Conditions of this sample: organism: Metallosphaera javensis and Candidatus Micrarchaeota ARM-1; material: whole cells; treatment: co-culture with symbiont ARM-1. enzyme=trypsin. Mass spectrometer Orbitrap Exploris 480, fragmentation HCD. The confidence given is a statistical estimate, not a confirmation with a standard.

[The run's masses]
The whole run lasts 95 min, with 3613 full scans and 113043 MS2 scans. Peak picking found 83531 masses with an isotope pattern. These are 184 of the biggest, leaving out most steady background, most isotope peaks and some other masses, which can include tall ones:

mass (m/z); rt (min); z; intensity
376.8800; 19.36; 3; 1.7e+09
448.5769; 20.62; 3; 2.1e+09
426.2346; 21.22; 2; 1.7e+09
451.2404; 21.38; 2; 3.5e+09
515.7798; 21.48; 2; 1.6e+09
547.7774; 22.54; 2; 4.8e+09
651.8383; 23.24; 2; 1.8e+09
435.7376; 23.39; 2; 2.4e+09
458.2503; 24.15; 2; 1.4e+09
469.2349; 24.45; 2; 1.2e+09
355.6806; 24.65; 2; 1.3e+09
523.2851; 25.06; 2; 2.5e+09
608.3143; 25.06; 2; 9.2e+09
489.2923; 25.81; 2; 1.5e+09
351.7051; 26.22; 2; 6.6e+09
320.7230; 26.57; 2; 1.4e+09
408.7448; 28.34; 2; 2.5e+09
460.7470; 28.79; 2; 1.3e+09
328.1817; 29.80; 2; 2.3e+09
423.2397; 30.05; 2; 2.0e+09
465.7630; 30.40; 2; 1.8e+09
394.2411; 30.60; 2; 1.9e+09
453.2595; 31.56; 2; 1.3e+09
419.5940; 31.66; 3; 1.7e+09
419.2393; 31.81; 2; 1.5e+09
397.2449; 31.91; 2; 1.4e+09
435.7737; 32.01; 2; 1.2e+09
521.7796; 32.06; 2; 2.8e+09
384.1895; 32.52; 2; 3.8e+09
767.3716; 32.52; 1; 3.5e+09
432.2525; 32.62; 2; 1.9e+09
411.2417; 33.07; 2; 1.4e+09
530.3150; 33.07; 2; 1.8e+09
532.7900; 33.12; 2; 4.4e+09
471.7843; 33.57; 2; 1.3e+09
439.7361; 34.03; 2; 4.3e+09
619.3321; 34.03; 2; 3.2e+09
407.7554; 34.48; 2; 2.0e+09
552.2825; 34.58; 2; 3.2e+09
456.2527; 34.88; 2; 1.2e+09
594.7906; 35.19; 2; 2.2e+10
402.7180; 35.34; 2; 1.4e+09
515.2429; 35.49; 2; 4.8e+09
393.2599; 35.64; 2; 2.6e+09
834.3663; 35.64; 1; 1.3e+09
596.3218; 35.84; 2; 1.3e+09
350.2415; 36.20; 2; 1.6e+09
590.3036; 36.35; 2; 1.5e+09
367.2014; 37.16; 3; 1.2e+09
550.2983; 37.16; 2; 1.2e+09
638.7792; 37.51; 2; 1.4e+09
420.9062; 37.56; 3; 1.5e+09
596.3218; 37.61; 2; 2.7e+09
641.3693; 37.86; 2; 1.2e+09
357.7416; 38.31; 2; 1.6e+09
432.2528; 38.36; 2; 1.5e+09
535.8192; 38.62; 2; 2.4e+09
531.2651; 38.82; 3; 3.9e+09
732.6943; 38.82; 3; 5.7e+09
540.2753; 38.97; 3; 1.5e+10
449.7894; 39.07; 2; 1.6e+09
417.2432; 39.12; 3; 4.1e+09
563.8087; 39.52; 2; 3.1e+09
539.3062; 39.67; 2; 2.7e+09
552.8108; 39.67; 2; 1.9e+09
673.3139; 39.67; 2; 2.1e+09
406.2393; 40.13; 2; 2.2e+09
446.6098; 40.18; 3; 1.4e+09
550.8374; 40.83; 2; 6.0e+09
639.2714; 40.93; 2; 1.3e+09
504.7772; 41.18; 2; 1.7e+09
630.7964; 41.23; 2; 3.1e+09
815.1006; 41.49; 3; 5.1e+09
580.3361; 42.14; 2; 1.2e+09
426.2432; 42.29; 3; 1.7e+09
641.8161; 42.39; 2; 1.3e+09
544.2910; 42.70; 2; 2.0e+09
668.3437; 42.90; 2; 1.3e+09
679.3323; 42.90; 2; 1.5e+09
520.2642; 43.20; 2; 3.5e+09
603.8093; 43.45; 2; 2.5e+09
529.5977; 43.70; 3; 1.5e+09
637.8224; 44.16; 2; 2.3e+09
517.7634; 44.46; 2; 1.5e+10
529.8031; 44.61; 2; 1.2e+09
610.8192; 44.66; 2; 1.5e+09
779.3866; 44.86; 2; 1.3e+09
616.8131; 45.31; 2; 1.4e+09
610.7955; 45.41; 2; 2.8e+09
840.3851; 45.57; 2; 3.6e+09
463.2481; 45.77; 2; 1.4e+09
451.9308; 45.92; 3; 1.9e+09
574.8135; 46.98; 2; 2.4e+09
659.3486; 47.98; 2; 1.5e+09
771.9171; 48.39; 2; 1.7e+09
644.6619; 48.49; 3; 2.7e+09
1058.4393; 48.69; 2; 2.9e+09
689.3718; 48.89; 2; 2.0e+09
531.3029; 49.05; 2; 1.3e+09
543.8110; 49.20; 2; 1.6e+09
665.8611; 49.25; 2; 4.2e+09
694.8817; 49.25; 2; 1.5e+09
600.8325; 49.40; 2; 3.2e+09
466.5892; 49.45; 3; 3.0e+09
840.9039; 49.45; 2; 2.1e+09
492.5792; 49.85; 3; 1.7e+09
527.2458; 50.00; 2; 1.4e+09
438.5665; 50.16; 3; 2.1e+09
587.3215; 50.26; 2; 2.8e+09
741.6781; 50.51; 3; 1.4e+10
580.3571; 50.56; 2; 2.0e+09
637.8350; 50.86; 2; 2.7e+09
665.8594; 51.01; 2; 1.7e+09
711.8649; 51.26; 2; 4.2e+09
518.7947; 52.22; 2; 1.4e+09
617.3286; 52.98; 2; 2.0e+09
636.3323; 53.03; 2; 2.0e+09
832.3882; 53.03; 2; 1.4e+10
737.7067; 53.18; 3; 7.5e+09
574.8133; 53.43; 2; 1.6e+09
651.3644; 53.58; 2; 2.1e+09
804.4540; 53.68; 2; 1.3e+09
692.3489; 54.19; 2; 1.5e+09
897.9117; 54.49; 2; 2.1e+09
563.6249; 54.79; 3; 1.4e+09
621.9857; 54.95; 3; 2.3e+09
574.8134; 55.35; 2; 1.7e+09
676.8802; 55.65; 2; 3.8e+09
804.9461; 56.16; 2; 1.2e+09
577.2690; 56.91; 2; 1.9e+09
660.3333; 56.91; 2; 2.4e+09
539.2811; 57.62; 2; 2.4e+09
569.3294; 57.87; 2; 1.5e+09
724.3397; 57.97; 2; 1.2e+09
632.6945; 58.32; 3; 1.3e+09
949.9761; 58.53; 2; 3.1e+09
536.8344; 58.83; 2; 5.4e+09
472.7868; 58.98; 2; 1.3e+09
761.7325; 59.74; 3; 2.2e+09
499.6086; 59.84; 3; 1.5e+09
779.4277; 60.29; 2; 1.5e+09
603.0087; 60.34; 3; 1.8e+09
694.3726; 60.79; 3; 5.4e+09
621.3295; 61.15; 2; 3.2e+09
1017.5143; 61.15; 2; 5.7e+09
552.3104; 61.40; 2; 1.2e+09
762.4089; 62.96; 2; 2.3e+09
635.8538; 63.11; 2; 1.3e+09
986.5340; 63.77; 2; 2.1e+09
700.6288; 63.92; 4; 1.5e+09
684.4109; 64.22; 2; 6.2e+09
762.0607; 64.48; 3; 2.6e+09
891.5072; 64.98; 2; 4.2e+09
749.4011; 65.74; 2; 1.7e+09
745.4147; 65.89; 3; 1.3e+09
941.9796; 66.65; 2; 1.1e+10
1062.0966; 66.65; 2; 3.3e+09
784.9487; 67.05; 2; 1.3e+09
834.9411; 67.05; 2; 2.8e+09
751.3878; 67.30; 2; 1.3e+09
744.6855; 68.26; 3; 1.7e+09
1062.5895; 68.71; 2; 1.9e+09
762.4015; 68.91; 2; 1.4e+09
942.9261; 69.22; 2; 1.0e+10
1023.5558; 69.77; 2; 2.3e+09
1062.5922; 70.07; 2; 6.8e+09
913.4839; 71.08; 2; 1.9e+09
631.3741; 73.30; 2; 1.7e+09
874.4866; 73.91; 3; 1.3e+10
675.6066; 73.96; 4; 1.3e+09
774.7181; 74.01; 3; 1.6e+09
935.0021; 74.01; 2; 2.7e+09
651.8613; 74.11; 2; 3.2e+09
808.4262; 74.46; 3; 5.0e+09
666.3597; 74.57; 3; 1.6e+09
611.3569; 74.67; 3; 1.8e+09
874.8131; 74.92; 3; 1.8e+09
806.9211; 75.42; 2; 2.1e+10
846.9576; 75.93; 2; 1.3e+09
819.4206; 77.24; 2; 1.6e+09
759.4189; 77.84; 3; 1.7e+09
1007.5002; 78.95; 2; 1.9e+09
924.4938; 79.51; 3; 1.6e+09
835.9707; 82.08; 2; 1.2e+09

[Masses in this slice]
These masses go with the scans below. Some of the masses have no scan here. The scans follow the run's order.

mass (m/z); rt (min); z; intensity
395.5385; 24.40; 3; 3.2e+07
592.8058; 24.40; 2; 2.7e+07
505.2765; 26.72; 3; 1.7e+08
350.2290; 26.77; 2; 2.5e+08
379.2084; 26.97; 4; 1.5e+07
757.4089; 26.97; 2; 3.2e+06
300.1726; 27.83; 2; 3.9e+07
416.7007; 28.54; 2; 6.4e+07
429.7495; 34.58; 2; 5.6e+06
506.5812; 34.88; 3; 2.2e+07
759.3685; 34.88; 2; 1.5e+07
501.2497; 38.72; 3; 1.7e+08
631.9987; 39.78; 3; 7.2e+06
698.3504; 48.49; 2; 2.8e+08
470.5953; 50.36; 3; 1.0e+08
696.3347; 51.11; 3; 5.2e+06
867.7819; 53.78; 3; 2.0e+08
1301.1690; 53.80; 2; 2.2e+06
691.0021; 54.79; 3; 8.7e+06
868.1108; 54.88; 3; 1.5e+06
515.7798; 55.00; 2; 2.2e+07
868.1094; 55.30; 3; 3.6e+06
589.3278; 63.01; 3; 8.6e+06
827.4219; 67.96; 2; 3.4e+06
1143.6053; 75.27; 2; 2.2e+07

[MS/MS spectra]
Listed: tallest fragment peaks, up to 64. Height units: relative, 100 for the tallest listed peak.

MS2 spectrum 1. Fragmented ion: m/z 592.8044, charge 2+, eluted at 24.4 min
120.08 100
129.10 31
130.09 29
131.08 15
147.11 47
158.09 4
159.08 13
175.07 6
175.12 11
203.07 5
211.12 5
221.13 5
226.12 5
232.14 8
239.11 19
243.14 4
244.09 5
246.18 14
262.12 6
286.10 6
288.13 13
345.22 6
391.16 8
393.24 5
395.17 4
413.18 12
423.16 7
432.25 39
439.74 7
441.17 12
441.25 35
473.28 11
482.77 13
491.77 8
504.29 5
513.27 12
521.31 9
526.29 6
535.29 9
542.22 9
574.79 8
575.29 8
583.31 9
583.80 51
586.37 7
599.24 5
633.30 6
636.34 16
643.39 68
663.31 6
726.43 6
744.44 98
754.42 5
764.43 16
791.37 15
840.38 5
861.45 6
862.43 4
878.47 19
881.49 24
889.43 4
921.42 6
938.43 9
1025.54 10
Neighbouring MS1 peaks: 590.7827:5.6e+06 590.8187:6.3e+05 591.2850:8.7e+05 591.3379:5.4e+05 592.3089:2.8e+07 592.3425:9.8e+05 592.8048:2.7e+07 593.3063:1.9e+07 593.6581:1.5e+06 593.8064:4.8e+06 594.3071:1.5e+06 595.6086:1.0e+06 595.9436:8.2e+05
Marked peaks:
y1 175.12
y2 232.14
y3 345.22
y4 473.28
y5 586.37
y6 643.39
y7 744.44
y8 881.49
y8++ 441.25
y9++ 491.77
y10++ 535.29
b2 203.07
b4 441.17
b5 542.22
b6 599.24
b8 840.38
y1-NH3 158.09
y7-H2O 726.43
y8-H2O++ 432.25
y9-H2O++ 482.77
y10-H2O++ 526.29
b3-H2O 286.10
b4-H2O 423.16
a2 175.07
a4 413.18
parent-H2O++ 583.80
int(TG-CO) 131.08
int(TG) 159.08
int(TH-CO) 211.12
int(TH) 239.11
Proposed peptide: DSTHTGIQLGR, probability 99%

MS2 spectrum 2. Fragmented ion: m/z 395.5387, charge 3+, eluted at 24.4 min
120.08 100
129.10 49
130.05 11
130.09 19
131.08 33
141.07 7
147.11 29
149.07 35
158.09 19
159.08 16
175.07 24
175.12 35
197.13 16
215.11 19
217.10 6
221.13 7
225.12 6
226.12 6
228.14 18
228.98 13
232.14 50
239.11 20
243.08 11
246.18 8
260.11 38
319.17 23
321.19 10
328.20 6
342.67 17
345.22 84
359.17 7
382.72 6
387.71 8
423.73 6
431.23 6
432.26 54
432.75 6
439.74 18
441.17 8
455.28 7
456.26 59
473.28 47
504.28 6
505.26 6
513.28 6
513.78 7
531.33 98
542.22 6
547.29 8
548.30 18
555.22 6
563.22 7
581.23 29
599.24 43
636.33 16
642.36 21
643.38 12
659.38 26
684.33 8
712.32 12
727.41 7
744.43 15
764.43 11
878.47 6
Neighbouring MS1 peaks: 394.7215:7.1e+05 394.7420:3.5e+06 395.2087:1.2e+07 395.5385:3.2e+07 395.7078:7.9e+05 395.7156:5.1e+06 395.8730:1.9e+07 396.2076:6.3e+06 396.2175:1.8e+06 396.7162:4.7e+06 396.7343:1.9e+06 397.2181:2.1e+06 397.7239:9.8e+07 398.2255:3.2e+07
The same neutral mass as scan 1, in a different charge state and at about the same time. Shared peaks include scan 1's b5, b6, y1, y2, y3, y4, y6 and y7.
Marked peaks:
y1 175.12
y2 232.14
y3 345.22
y4 473.28
y6 643.38
y7 744.43
b4 441.17
b5 542.22
b6 599.24
b7 712.32
y1-NH3 158.09
y2-NH3 215.11
y3-NH3 328.20
y4-H2O 455.28
y4-NH3 456.26
y7-NH3 727.41
b6-H2O 581.23
a2 175.07
a7 684.33
Proposed peptide: DSTHTGIQLGR, probability 99%

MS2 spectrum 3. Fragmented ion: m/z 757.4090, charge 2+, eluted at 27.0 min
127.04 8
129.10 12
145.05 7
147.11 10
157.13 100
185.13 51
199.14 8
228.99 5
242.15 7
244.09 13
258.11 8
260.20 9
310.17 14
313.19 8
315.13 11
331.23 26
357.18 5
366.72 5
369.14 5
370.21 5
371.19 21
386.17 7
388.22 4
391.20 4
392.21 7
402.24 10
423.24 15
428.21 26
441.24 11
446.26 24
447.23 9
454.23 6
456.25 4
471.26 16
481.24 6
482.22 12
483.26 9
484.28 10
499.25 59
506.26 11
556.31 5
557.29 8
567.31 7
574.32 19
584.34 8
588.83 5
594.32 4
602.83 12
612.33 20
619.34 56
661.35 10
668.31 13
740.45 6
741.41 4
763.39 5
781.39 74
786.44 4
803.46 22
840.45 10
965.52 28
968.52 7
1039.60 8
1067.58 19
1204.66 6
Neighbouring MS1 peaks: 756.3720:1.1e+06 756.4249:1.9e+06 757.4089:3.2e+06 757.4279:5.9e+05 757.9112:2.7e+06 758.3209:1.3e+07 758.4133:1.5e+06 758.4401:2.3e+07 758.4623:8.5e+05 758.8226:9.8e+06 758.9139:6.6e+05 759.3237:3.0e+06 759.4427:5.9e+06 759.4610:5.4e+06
Marked peaks:
y1 147.11
y2 310.17
y3 447.23
b7 840.45
b8 968.52
b9 1067.58
b10 1204.66
b10++ 602.83
y1-H2O 129.10
y9-H2O++ 556.31
Proposed peptide: LRDQLVDQVHYK, probability 90%

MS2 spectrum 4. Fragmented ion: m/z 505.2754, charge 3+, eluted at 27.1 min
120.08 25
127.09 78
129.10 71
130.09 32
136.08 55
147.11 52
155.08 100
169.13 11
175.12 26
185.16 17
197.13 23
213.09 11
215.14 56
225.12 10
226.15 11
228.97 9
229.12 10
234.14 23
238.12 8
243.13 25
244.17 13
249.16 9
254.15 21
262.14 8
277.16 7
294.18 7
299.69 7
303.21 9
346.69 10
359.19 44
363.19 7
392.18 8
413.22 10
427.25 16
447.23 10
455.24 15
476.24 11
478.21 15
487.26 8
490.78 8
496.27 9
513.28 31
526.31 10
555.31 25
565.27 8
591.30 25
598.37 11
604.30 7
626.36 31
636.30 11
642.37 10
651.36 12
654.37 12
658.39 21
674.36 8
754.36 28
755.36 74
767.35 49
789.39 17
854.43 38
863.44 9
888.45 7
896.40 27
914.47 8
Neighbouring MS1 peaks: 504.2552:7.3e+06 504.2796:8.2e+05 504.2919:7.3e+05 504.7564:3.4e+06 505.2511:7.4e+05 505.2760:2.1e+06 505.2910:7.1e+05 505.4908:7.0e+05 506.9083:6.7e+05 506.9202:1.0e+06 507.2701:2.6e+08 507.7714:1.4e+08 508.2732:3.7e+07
Marked peaks:
y1 147.11
y3 447.23
y5 674.36
y6 789.39
y7 888.45
b4 513.28
b5 626.36
y1-H2O 129.10
y1-NH3 130.09
b2-NH3++ 127.09
b8-NH3++ 476.24
a5 598.37
imm Y 136.08
Proposed peptide: LRDQLVDQVHYK, probability 99%

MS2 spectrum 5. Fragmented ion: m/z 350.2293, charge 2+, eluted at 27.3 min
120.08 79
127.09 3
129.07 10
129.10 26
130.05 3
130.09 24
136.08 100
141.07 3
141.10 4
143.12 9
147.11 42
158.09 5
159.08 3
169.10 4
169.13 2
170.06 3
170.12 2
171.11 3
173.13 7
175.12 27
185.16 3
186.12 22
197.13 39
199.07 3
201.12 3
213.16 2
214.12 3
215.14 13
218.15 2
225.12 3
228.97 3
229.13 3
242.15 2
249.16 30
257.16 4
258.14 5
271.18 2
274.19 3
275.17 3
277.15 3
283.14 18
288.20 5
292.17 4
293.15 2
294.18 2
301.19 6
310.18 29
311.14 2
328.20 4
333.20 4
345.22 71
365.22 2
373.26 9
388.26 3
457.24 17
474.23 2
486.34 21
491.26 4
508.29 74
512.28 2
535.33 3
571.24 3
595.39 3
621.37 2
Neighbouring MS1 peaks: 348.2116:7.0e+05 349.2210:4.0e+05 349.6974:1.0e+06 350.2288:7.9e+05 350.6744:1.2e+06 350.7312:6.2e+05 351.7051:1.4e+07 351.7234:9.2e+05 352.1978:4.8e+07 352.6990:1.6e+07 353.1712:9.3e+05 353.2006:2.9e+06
Marked peaks:
y1 175.12
y2 288.20
b3 242.15
y1-NH3 158.09
y2-NH3 271.18
Proposed peptide: LAGGIIR, probability 75% / anything else, probability 25%

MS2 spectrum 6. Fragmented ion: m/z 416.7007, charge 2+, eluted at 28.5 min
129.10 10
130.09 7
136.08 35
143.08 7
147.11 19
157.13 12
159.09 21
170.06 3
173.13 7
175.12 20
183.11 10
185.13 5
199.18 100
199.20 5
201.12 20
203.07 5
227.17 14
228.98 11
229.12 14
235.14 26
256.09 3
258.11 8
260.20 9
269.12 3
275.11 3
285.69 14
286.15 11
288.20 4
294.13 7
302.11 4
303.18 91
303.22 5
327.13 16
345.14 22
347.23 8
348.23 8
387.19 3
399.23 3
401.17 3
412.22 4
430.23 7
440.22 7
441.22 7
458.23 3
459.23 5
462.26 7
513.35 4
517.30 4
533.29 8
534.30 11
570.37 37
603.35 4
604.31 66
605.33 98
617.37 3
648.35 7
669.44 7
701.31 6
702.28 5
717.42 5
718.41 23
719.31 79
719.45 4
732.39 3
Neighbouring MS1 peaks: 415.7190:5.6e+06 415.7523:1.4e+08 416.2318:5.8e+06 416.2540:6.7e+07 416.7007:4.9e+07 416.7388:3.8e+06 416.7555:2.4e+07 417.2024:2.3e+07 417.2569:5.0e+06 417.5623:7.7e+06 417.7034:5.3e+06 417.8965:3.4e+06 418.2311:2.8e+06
Marked peaks: -
Proposed peptide: unidentified

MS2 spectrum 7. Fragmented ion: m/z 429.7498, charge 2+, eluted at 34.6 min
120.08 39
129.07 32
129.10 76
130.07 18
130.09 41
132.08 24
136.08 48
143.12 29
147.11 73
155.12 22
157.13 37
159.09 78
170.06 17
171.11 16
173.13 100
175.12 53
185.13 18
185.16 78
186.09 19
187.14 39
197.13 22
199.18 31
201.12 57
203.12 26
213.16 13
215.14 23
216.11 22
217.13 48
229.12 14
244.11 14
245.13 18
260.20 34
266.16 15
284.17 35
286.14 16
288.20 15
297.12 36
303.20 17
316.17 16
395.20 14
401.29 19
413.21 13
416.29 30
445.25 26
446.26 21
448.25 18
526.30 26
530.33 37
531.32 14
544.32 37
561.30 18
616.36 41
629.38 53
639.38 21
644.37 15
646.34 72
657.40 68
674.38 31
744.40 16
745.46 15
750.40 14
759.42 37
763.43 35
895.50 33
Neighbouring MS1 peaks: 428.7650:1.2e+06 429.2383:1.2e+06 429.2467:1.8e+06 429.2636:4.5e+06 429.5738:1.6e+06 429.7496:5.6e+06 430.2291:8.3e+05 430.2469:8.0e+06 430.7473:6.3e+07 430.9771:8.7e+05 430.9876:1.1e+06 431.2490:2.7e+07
Marked peaks:
y1 147.11
y3 303.20
y4 416.29
y5 531.32
y5++ 266.16
y6 646.34
y7 759.42
b2 213.16
y1-H2O 129.10
y1-NH3 130.09
a2 185.16
Proposed peptide: VLDDLGVK, probability 95%

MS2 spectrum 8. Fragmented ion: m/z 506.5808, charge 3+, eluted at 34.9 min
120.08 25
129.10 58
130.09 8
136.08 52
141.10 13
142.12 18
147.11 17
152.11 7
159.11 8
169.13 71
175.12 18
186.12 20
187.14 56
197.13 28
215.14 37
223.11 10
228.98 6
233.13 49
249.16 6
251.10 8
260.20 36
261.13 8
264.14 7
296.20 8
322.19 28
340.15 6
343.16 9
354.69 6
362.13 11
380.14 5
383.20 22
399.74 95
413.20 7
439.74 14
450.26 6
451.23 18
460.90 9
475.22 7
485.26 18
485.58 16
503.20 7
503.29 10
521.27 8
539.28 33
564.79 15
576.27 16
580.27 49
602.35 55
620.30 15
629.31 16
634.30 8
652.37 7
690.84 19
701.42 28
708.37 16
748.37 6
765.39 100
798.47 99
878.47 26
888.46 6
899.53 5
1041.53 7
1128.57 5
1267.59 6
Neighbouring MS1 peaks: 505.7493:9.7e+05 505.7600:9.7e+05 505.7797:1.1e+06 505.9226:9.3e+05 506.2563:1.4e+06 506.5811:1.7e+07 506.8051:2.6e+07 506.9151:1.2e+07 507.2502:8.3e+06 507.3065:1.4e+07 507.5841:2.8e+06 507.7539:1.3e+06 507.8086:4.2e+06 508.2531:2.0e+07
Marked peaks: -
Proposed peptide: no peptide assigned

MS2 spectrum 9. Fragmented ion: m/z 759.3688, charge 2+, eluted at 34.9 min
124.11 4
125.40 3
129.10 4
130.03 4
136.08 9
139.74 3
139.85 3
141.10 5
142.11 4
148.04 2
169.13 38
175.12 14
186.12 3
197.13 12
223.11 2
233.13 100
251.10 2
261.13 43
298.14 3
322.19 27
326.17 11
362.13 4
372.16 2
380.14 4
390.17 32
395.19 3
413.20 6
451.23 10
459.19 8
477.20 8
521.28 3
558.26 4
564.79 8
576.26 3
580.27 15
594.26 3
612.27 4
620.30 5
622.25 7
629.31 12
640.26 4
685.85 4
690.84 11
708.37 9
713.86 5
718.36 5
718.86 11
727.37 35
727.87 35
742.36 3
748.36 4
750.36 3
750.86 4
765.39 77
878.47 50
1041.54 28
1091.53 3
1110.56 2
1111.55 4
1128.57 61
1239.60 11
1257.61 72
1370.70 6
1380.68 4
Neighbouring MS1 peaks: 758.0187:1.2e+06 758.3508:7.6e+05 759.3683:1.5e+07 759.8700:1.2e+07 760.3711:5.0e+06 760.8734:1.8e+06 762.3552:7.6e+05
Marked peaks: -
Proposed peptide: no peptide assigned

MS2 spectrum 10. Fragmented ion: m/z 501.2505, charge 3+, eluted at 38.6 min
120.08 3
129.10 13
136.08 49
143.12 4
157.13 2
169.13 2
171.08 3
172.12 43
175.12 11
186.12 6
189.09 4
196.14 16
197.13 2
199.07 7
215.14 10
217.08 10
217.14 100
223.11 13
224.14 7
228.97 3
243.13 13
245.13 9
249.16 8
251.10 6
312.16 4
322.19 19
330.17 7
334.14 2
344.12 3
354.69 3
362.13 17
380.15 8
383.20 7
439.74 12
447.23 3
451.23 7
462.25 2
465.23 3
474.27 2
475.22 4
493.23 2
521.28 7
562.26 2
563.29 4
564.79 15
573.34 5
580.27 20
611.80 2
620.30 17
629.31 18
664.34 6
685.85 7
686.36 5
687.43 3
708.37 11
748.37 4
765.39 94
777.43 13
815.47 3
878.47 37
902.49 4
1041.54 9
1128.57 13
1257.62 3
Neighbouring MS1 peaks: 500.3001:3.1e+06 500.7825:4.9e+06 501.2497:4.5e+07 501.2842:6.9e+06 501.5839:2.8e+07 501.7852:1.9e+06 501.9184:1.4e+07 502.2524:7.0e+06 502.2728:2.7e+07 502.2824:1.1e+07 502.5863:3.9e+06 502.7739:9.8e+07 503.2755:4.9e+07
Marked peaks: -
Proposed peptide: no reliable match

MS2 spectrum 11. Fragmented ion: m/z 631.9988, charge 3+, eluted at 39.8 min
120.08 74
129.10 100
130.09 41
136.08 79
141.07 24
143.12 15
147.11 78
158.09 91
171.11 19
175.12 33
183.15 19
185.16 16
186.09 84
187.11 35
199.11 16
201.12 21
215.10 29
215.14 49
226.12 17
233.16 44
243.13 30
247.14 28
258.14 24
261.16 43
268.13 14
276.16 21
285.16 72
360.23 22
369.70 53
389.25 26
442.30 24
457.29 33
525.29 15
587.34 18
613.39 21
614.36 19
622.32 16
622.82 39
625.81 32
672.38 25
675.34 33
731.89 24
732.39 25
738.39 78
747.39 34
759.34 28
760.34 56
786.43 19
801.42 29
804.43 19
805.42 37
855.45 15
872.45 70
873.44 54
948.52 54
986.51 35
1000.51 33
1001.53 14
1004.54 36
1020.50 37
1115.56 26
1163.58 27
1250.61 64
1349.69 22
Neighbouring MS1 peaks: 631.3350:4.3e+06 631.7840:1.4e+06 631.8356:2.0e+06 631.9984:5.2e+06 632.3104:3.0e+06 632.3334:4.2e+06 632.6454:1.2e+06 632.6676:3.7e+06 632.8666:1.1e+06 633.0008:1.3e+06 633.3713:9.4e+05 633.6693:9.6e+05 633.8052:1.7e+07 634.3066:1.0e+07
Marked peaks:
y1 147.11
y3 360.23
y4 457.29
y6 672.38
y7 801.42
y8 872.45
y9 1000.51
y10 1163.58
y11 1250.61
y11++ 625.81
y12 1349.69
y12++ 675.34
y13++ 731.89
y14++ 805.42
b2 186.09
b3 285.16
y1-H2O 129.10
y1-NH3 130.09
y8-NH3 855.45
b3-NH3 268.13
a2 158.09
int(AV-CO) 143.12
int(AV) 171.11
int(VS) 187.11
int(TP) 199.11
int(FL-CO) 233.16
int(VF) 247.14
int(FL) 261.16
imm F 120.08
imm Y 136.08
Proposed peptide: NAVFLVSYQAENTPGRK, probability 99%

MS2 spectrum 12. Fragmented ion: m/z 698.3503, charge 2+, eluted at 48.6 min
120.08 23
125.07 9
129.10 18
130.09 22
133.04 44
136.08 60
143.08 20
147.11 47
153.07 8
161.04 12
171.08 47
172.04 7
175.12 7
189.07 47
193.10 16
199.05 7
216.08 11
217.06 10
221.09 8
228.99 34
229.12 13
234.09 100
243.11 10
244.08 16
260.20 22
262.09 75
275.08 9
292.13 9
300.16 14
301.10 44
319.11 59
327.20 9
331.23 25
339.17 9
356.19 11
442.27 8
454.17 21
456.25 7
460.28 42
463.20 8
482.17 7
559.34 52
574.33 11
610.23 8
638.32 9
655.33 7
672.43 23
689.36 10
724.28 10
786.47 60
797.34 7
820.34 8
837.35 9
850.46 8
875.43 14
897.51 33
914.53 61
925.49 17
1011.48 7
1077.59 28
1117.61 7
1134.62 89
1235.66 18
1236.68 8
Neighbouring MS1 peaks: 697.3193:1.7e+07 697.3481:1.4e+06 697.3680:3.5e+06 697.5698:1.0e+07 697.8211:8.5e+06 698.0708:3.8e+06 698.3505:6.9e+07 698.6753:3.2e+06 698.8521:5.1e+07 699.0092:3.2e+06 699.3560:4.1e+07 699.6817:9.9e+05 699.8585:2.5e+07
Marked peaks:
y1 147.11
y2 260.20
y3 331.23
y4 460.28
y5 559.34
y6 672.43
y7 786.47
y8 914.53
y9 1077.59
y10 1134.62
y11 1235.66
b2 262.09
b3 319.11
b4 482.17
b5 610.23
b6 724.28
b7 837.35
y1-H2O 129.10
y1-NH3 130.09
y4-H2O 442.27
y8-NH3 897.51
y10-NH3 1117.61
b2-H2O 244.08
b3-H2O 301.10
b7-NH3 820.34
a1 133.04
a2 234.09
a4 454.17
parent-H2O++ 689.36
int(GY-CO) 193.10
int(GY) 221.09
int(VE) 229.12
int(QN) 243.11
int(YQ) 292.13
int(VEA) 300.16
int(NIV) 327.20
int(QNI) 356.19
int(NIVE) 456.25
imm Y 136.08
Proposed peptide: C[+57.0215]TGYQNIVEAIK, probability 99%

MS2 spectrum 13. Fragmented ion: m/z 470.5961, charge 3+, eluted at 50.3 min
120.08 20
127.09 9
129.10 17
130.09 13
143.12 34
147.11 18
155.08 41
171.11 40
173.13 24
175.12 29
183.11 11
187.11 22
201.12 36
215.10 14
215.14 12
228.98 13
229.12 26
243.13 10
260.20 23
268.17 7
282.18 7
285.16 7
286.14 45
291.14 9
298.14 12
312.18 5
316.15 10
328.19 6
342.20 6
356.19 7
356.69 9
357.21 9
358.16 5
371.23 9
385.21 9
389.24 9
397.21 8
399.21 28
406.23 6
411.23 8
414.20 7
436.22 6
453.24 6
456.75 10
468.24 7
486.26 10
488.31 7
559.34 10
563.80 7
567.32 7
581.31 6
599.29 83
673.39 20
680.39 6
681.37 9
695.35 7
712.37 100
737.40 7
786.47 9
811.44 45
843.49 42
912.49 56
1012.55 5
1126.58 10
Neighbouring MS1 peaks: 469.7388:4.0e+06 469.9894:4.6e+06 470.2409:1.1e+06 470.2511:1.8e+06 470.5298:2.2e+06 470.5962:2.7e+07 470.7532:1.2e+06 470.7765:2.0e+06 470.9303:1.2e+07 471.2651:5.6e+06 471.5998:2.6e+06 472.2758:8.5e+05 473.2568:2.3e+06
Marked peaks:
y1 175.12
y2 312.18
y3 399.21
y5 599.29
y6 712.37
y6++ 356.69
y7 811.44
y7++ 406.23
y8 912.49
y8++ 456.75
y10 1126.58
y10++ 563.80
b2 171.11
y5-H2O++ 291.14
y6-NH3 695.35
b7-H2O 680.39
a2 143.12
int(VT-CO) 173.13
int(VT-H2O) 183.11
int(DV-CO) 187.11
int(VT) 201.12
int(DV) 215.10
int(LE-CO) 215.14
int(LD) 229.12
int(LE) 243.13
int(GLD) 286.14
int(DVT-H2O) 298.14
int(DVT) 316.15
int(LDV) 328.19
int(VLE) 342.20
int(GLDV) 385.21
Proposed peptide: LGLDVTVLEASHR, probability 99%

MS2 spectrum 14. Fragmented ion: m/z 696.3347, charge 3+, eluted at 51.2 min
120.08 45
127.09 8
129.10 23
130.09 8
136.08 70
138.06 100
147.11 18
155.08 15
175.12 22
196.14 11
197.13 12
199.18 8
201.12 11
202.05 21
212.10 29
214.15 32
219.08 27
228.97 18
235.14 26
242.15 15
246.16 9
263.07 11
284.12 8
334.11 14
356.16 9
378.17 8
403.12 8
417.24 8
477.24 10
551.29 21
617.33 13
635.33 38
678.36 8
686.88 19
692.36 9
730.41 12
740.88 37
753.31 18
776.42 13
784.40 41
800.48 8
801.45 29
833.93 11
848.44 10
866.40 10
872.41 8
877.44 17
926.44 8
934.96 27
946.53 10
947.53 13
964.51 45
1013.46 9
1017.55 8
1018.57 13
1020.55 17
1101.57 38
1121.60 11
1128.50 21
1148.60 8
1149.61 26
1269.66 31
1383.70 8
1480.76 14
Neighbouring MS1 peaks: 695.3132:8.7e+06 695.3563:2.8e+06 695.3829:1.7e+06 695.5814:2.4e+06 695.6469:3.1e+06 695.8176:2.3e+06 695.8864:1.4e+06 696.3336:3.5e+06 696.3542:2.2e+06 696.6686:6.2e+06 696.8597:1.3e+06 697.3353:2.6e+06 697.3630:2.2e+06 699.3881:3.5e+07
Marked peaks: -
Proposed peptide: unknown

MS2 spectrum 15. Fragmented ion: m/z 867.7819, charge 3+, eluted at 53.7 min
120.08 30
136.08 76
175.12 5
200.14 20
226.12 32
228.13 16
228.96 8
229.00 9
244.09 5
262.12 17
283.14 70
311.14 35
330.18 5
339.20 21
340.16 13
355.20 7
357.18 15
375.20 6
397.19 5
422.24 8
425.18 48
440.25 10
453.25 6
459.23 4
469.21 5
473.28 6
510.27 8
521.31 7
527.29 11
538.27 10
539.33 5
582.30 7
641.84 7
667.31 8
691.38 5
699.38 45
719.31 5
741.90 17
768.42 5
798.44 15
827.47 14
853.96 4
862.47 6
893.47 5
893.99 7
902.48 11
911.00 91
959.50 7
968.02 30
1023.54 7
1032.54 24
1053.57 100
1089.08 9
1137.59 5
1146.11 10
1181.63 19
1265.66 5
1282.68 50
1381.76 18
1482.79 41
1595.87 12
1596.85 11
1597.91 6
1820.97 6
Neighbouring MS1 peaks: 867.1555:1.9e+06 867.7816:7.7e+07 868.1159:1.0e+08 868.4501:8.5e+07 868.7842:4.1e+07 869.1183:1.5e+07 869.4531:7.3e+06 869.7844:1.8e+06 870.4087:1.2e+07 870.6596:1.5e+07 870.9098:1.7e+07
Marked peaks:
y1 175.12
y4 473.28
y6 699.38
y7 827.47
y9 1053.57
y9++ 527.29
y10 1181.63
y11 1282.68
y11++ 641.84
y12++ 691.38
y13 1482.79
y13++ 741.90
y14 1595.87
y14++ 798.44
y15++ 862.47
y16 1820.97
y16++ 911.00
y17++ 968.02
y18++ 1032.54
y19++ 1089.08
y20++ 1146.11
b2 311.14
b3 425.18
b4 538.27
b5 667.31
y11-NH3 1265.66
y15-NH3++ 853.96
y16-NH3++ 902.48
y17-NH3++ 959.50
y18-H2O++ 1023.54
y20-NH3++ 1137.59
a2 283.14
a3 397.19
a4 510.27
int(NL-CO) 200.14
int(PQ) 226.12
int(NL) 228.13
int(EN) 244.09
int(FN) 262.12
int(PQI) 339.20
int(NPQ) 340.16
int(PEK) 355.20
int(NLE) 357.18
int(FNL) 375.20
int(PQIT) 440.25
int(NPQI) 453.25
int(ENPQ) 469.21
imm F 120.08
imm Y 136.08
Proposed peptide: YFNLENPQITVTQPEKPELNAR, probability 99%

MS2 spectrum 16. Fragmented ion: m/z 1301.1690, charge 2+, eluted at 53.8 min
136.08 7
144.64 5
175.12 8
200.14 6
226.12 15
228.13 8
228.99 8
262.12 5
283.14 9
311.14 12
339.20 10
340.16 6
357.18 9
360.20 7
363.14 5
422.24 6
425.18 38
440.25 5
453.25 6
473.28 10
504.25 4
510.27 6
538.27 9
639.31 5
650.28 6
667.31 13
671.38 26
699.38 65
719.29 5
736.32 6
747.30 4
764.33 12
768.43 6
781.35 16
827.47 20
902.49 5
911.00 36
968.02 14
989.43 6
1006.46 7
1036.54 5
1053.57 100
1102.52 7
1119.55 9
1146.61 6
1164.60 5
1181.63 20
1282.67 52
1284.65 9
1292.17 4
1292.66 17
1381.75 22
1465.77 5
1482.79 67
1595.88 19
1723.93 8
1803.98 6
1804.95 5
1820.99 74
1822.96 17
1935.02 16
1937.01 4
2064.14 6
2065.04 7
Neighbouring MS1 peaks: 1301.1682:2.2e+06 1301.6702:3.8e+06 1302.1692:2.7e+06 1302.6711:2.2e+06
The same neutral mass as scan 15, in a different charge state and at about the same time. The peaks in common include that scan's y9, y10, y11, y13, y14, y16, y16++ and y17++.
Marked peaks:
y1 175.12
y3 360.20
y4 473.28
y6 699.38
y7 827.47
y9 1053.57
y10 1181.63
y11 1282.67
y12 1381.75
y13 1482.79
y14 1595.88
y15 1723.93
y16 1820.99
y16++ 911.00
y17 1935.02
y17++ 968.02
b2 311.14
b3 425.18
b4 538.27
b5 667.31
b6 781.35
b8 1006.46
b9 1119.55
y9-NH3 1036.54
y10-NH3 1164.60
y13-NH3 1465.77
y16-NH3++ 902.49
b5-NH3 650.28
b6-NH3 764.33
b8-NH3 989.43
b9-NH3 1102.52
a2 283.14
a4 510.27
parent-H2O++ 1292.17
parent-NH3++ 1292.66
int(NL-CO) 200.14
int(PQ) 226.12
int(NL) 228.13
int(FN) 262.12
int(PQI) 339.20
int(NPQ) 340.16
int(NLE) 357.18
int(PQIT) 440.25
int(FNLE) 504.25
imm Y 136.08
Proposed peptide: YFNLENPQITVTQPEKPELNAR, probability 99%

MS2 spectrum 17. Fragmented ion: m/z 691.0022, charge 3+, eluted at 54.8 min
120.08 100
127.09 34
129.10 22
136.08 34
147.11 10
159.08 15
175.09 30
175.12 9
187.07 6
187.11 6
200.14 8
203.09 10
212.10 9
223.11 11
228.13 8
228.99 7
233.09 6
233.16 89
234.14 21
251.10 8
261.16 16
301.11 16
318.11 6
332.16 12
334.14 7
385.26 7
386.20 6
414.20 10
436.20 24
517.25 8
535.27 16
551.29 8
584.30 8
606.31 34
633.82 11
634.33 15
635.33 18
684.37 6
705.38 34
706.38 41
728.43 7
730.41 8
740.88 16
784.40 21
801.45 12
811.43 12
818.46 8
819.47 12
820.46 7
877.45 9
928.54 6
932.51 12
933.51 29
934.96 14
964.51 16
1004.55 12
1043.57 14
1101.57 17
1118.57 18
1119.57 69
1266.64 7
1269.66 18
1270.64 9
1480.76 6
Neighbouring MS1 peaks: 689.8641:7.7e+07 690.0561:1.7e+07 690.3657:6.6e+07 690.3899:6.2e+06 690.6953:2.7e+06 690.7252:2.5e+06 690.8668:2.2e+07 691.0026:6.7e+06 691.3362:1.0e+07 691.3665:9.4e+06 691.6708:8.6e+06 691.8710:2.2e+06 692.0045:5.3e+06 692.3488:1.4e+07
Marked peaks:
y1 175.12
y6 730.41
y7 801.45
y8 964.51
y9 1101.57
y9++ 551.29
y11 1269.66
y11++ 635.33
y13 1480.76
y13++ 740.88
imm Y 136.08
Proposed peptide: AM[+15.9949]DSVAPNPAHYALAELER, probability 55% / AMDSVAP[+15.9949]NPAHYALAELER, probability 35%
The peaks do not settle the modification site.

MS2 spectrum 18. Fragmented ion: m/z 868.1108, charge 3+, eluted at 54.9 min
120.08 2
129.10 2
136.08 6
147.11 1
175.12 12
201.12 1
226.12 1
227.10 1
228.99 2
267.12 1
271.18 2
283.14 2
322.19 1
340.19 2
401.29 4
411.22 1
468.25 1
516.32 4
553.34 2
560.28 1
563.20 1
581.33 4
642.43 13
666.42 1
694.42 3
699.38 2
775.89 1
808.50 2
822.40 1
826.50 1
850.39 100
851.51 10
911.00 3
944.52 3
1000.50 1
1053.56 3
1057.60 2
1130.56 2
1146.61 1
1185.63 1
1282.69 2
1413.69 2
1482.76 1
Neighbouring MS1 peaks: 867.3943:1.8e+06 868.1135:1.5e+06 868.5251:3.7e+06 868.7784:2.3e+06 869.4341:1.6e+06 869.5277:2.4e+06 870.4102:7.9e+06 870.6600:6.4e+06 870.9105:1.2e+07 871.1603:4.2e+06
Marked peaks:
y1 175.12
y6 699.38
y9 1053.56
y11 1282.69
y13 1482.76
y16++ 911.00
y20++ 1146.61
a2 283.14
imm F 120.08
imm Y 136.08
Proposed peptide: YFN[+0.9840]LENPQITVTQPEKPELNAR, probability 40% / YFNLEN[+0.9840]PQITVTQPEKPELNAR, probability 30% / anything else, probability 30%
The peaks do not settle the modification site.

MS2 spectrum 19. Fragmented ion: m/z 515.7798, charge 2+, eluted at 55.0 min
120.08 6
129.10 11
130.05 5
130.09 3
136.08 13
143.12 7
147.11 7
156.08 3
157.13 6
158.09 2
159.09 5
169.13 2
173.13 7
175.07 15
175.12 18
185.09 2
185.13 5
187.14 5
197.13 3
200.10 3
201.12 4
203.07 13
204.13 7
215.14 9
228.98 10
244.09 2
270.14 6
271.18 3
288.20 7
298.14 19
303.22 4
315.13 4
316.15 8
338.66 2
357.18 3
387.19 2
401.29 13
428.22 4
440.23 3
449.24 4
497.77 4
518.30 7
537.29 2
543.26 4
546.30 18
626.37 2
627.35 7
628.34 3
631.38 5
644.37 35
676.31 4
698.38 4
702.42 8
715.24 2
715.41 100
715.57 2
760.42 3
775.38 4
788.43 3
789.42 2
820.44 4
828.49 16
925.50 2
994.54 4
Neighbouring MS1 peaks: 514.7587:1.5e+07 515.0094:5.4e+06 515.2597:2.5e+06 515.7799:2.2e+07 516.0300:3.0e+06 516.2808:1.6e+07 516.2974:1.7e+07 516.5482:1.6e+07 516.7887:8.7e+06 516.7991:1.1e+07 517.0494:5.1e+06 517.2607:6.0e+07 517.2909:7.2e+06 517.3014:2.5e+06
Marked peaks:
y1 175.12
y2 288.20
y3 401.29
y5 644.37
y6 715.41
y7 828.49
b2 203.07
b3 316.15
b4 387.19
y1-NH3 158.09
y2-NH3 271.18
y5-NH3 627.35
y6-NH3 698.38
b3-H2O 298.14
a2 175.07
int(IA-CO) 157.13
int(SI-CO) 173.13
int(IA) 185.13
int(AQ) 200.10
int(SI) 201.12
int(QD) 244.09
int(AQD) 315.13
int(QDL) 357.18
int(IAQD) 428.22
Proposed peptide: DSIAQDLLR, probability 90%

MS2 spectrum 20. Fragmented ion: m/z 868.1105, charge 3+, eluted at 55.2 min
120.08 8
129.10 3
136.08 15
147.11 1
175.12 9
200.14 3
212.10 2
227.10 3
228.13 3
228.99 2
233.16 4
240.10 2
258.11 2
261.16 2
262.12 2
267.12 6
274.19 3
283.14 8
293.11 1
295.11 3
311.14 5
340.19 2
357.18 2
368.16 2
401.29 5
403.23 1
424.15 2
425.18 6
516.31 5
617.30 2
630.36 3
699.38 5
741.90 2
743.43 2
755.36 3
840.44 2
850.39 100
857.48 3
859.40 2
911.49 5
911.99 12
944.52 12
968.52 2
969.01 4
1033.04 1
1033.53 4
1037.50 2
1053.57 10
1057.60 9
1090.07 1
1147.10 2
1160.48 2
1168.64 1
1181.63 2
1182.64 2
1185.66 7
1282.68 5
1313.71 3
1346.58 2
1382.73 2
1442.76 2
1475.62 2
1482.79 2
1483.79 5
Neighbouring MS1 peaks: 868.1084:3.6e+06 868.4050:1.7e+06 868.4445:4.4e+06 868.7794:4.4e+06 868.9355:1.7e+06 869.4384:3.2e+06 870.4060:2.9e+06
Against scan 15, this peptide measures about 0.99 Da heavier. Shared peaks include scan 15's b3, y1, y6, y9, y10, y11, y13 and y13++. Moved by the same mass, divided by the ion's charge: that scan's y16++ to 911.49, y17++ to 968.52, y18++ to 1033.04.
Marked peaks:
y1 175.12
y6 699.38
y9 1053.57
y10 1181.63
y11 1282.68
y13 1482.79
y13++ 741.90
y16++ 911.49
y17++ 968.52
y18++ 1033.04
b2 311.14
b3 425.18
a2 283.14
int(NLE) 357.18
imm F 120.08
imm Y 136.08
y16++ isotope 911.99
y10 isotope 1182.64
Proposed peptide: YFNLENPQ[+0.9840]ITVTQPEKPELNAR, probability 85% / YFNLEN[+0.9840]PQITVTQPEKPELNAR, probability 5%
The peaks do not settle the modification site.

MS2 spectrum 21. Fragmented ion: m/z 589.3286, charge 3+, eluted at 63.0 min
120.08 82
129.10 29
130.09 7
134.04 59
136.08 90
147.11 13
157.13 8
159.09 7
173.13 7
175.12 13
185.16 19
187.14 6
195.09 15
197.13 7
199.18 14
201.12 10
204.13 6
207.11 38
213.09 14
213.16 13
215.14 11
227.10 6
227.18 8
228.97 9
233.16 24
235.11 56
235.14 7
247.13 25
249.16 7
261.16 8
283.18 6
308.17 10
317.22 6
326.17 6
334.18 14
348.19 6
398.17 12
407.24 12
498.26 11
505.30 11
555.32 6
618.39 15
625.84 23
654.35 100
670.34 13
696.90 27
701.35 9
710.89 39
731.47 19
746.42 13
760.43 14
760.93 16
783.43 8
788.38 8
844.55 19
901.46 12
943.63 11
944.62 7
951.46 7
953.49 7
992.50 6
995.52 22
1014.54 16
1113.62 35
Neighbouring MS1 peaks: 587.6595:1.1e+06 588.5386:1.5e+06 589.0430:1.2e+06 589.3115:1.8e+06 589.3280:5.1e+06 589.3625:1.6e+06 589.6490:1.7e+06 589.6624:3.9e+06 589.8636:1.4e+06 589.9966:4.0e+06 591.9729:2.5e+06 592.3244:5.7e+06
Marked peaks:
y1 134.04
y2 247.13
b7 701.35
b8 788.38
b9 901.46
b10 1014.54
b11 1113.62
b12++ 625.84
b13++ 654.35
b14++ 710.89
b15++ 760.43
int(HGL) 308.17
int(LVHG) 407.24
b15++ isotope 760.93
Proposed peptide: KGGTIEDSILVHGLVLD, probability 99%

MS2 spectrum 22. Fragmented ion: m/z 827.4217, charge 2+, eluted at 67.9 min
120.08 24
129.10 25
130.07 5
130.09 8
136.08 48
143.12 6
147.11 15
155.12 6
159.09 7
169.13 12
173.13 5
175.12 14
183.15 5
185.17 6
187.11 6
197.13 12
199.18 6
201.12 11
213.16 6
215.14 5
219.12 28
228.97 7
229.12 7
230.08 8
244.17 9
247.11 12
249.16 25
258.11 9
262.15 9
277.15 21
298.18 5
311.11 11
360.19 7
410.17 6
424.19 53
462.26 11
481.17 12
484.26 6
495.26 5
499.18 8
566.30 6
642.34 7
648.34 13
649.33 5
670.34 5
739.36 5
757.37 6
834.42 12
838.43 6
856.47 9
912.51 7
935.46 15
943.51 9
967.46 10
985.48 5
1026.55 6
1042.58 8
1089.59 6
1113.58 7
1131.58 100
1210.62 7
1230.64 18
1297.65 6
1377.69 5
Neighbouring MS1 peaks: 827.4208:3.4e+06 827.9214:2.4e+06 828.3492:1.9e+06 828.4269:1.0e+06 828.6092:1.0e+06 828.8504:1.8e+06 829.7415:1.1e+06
Marked peaks: -
Proposed peptide: unidentified

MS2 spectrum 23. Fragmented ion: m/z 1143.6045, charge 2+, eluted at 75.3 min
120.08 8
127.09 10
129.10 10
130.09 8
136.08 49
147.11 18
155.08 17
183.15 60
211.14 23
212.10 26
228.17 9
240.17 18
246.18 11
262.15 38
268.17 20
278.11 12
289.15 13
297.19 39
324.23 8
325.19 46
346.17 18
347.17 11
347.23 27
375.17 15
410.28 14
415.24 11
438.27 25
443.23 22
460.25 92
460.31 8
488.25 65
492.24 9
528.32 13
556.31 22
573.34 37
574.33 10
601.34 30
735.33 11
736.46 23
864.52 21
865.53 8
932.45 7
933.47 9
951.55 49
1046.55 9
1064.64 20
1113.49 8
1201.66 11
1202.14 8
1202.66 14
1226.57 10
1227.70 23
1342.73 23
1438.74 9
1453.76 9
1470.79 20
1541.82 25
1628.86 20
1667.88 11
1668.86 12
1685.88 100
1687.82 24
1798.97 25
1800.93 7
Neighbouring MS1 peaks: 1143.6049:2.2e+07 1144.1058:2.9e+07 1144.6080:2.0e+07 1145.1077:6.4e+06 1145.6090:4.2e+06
Marked peaks:
y1 147.11
y2 246.18
y3 347.23
y4 460.31
y6 736.46
y8 864.52
y9 951.55
y10 1064.64
y11 1227.70
y12 1342.73
y13 1470.79
y14 1541.82
y15 1628.86
y16 1685.88
y17 1798.97
b3 278.11
b4 375.17
b5 488.25
b6 601.34
y1-H2O 129.10
y1-NH3 130.09
y13-NH3 1453.76
y16-H2O 1667.88
y16-NH3 1668.86
a4 347.17
a6 573.34
int(GP-CO) 127.09
int(GP) 155.08
int(PI-CO) 183.15
int(PI) 211.14
int(GGP) 212.10
int(GPI) 268.17
int(PII) 324.23
int(GGPI) 325.19
imm Y 136.08
Proposed peptide: YGGPIIGSAQDYISGAYLLTVK, probability 99%

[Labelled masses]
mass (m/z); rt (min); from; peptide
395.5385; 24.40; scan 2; DSTHTGIQLGR
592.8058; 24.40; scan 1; DSTHTGIQLGR
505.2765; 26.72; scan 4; LRDQLVDQVHYK
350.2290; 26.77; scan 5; LAGGIIR (uncertain)
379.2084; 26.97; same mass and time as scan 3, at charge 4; LRDQLVDQVHYK
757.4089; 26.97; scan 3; LRDQLVDQVHYK
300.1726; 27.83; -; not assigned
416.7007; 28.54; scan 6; not assigned
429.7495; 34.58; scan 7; VLDDLGVK
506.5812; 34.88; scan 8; not assigned
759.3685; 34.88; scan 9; not assigned
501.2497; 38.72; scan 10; not assigned
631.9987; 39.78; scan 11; NAVFLVSYQAENTPGRK
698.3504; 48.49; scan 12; C[+57.0215]TGYQNIVEAIK
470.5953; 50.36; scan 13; LGLDVTVLEASHR
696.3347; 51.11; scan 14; not assigned
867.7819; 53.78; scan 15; YFNLENPQITVTQPEKPELNAR
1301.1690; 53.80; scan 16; YFNLENPQITVTQPEKPELNAR
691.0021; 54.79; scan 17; AM[+15.9949]DSVAPNPAHYALAELER (site uncertain)
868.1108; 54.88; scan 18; YFN[+0.9840]LENPQITVTQPEKPELNAR (only a guess)
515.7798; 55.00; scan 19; DSIAQDLLR
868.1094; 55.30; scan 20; YFNLENPQ[+0.9840]ITVTQPEKPELNAR (site uncertain)
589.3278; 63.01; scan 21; KGGTIEDSILVHGLVLD
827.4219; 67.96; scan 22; not assigned
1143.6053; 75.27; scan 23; YGGPIIGSAQDYISGAYLLTVK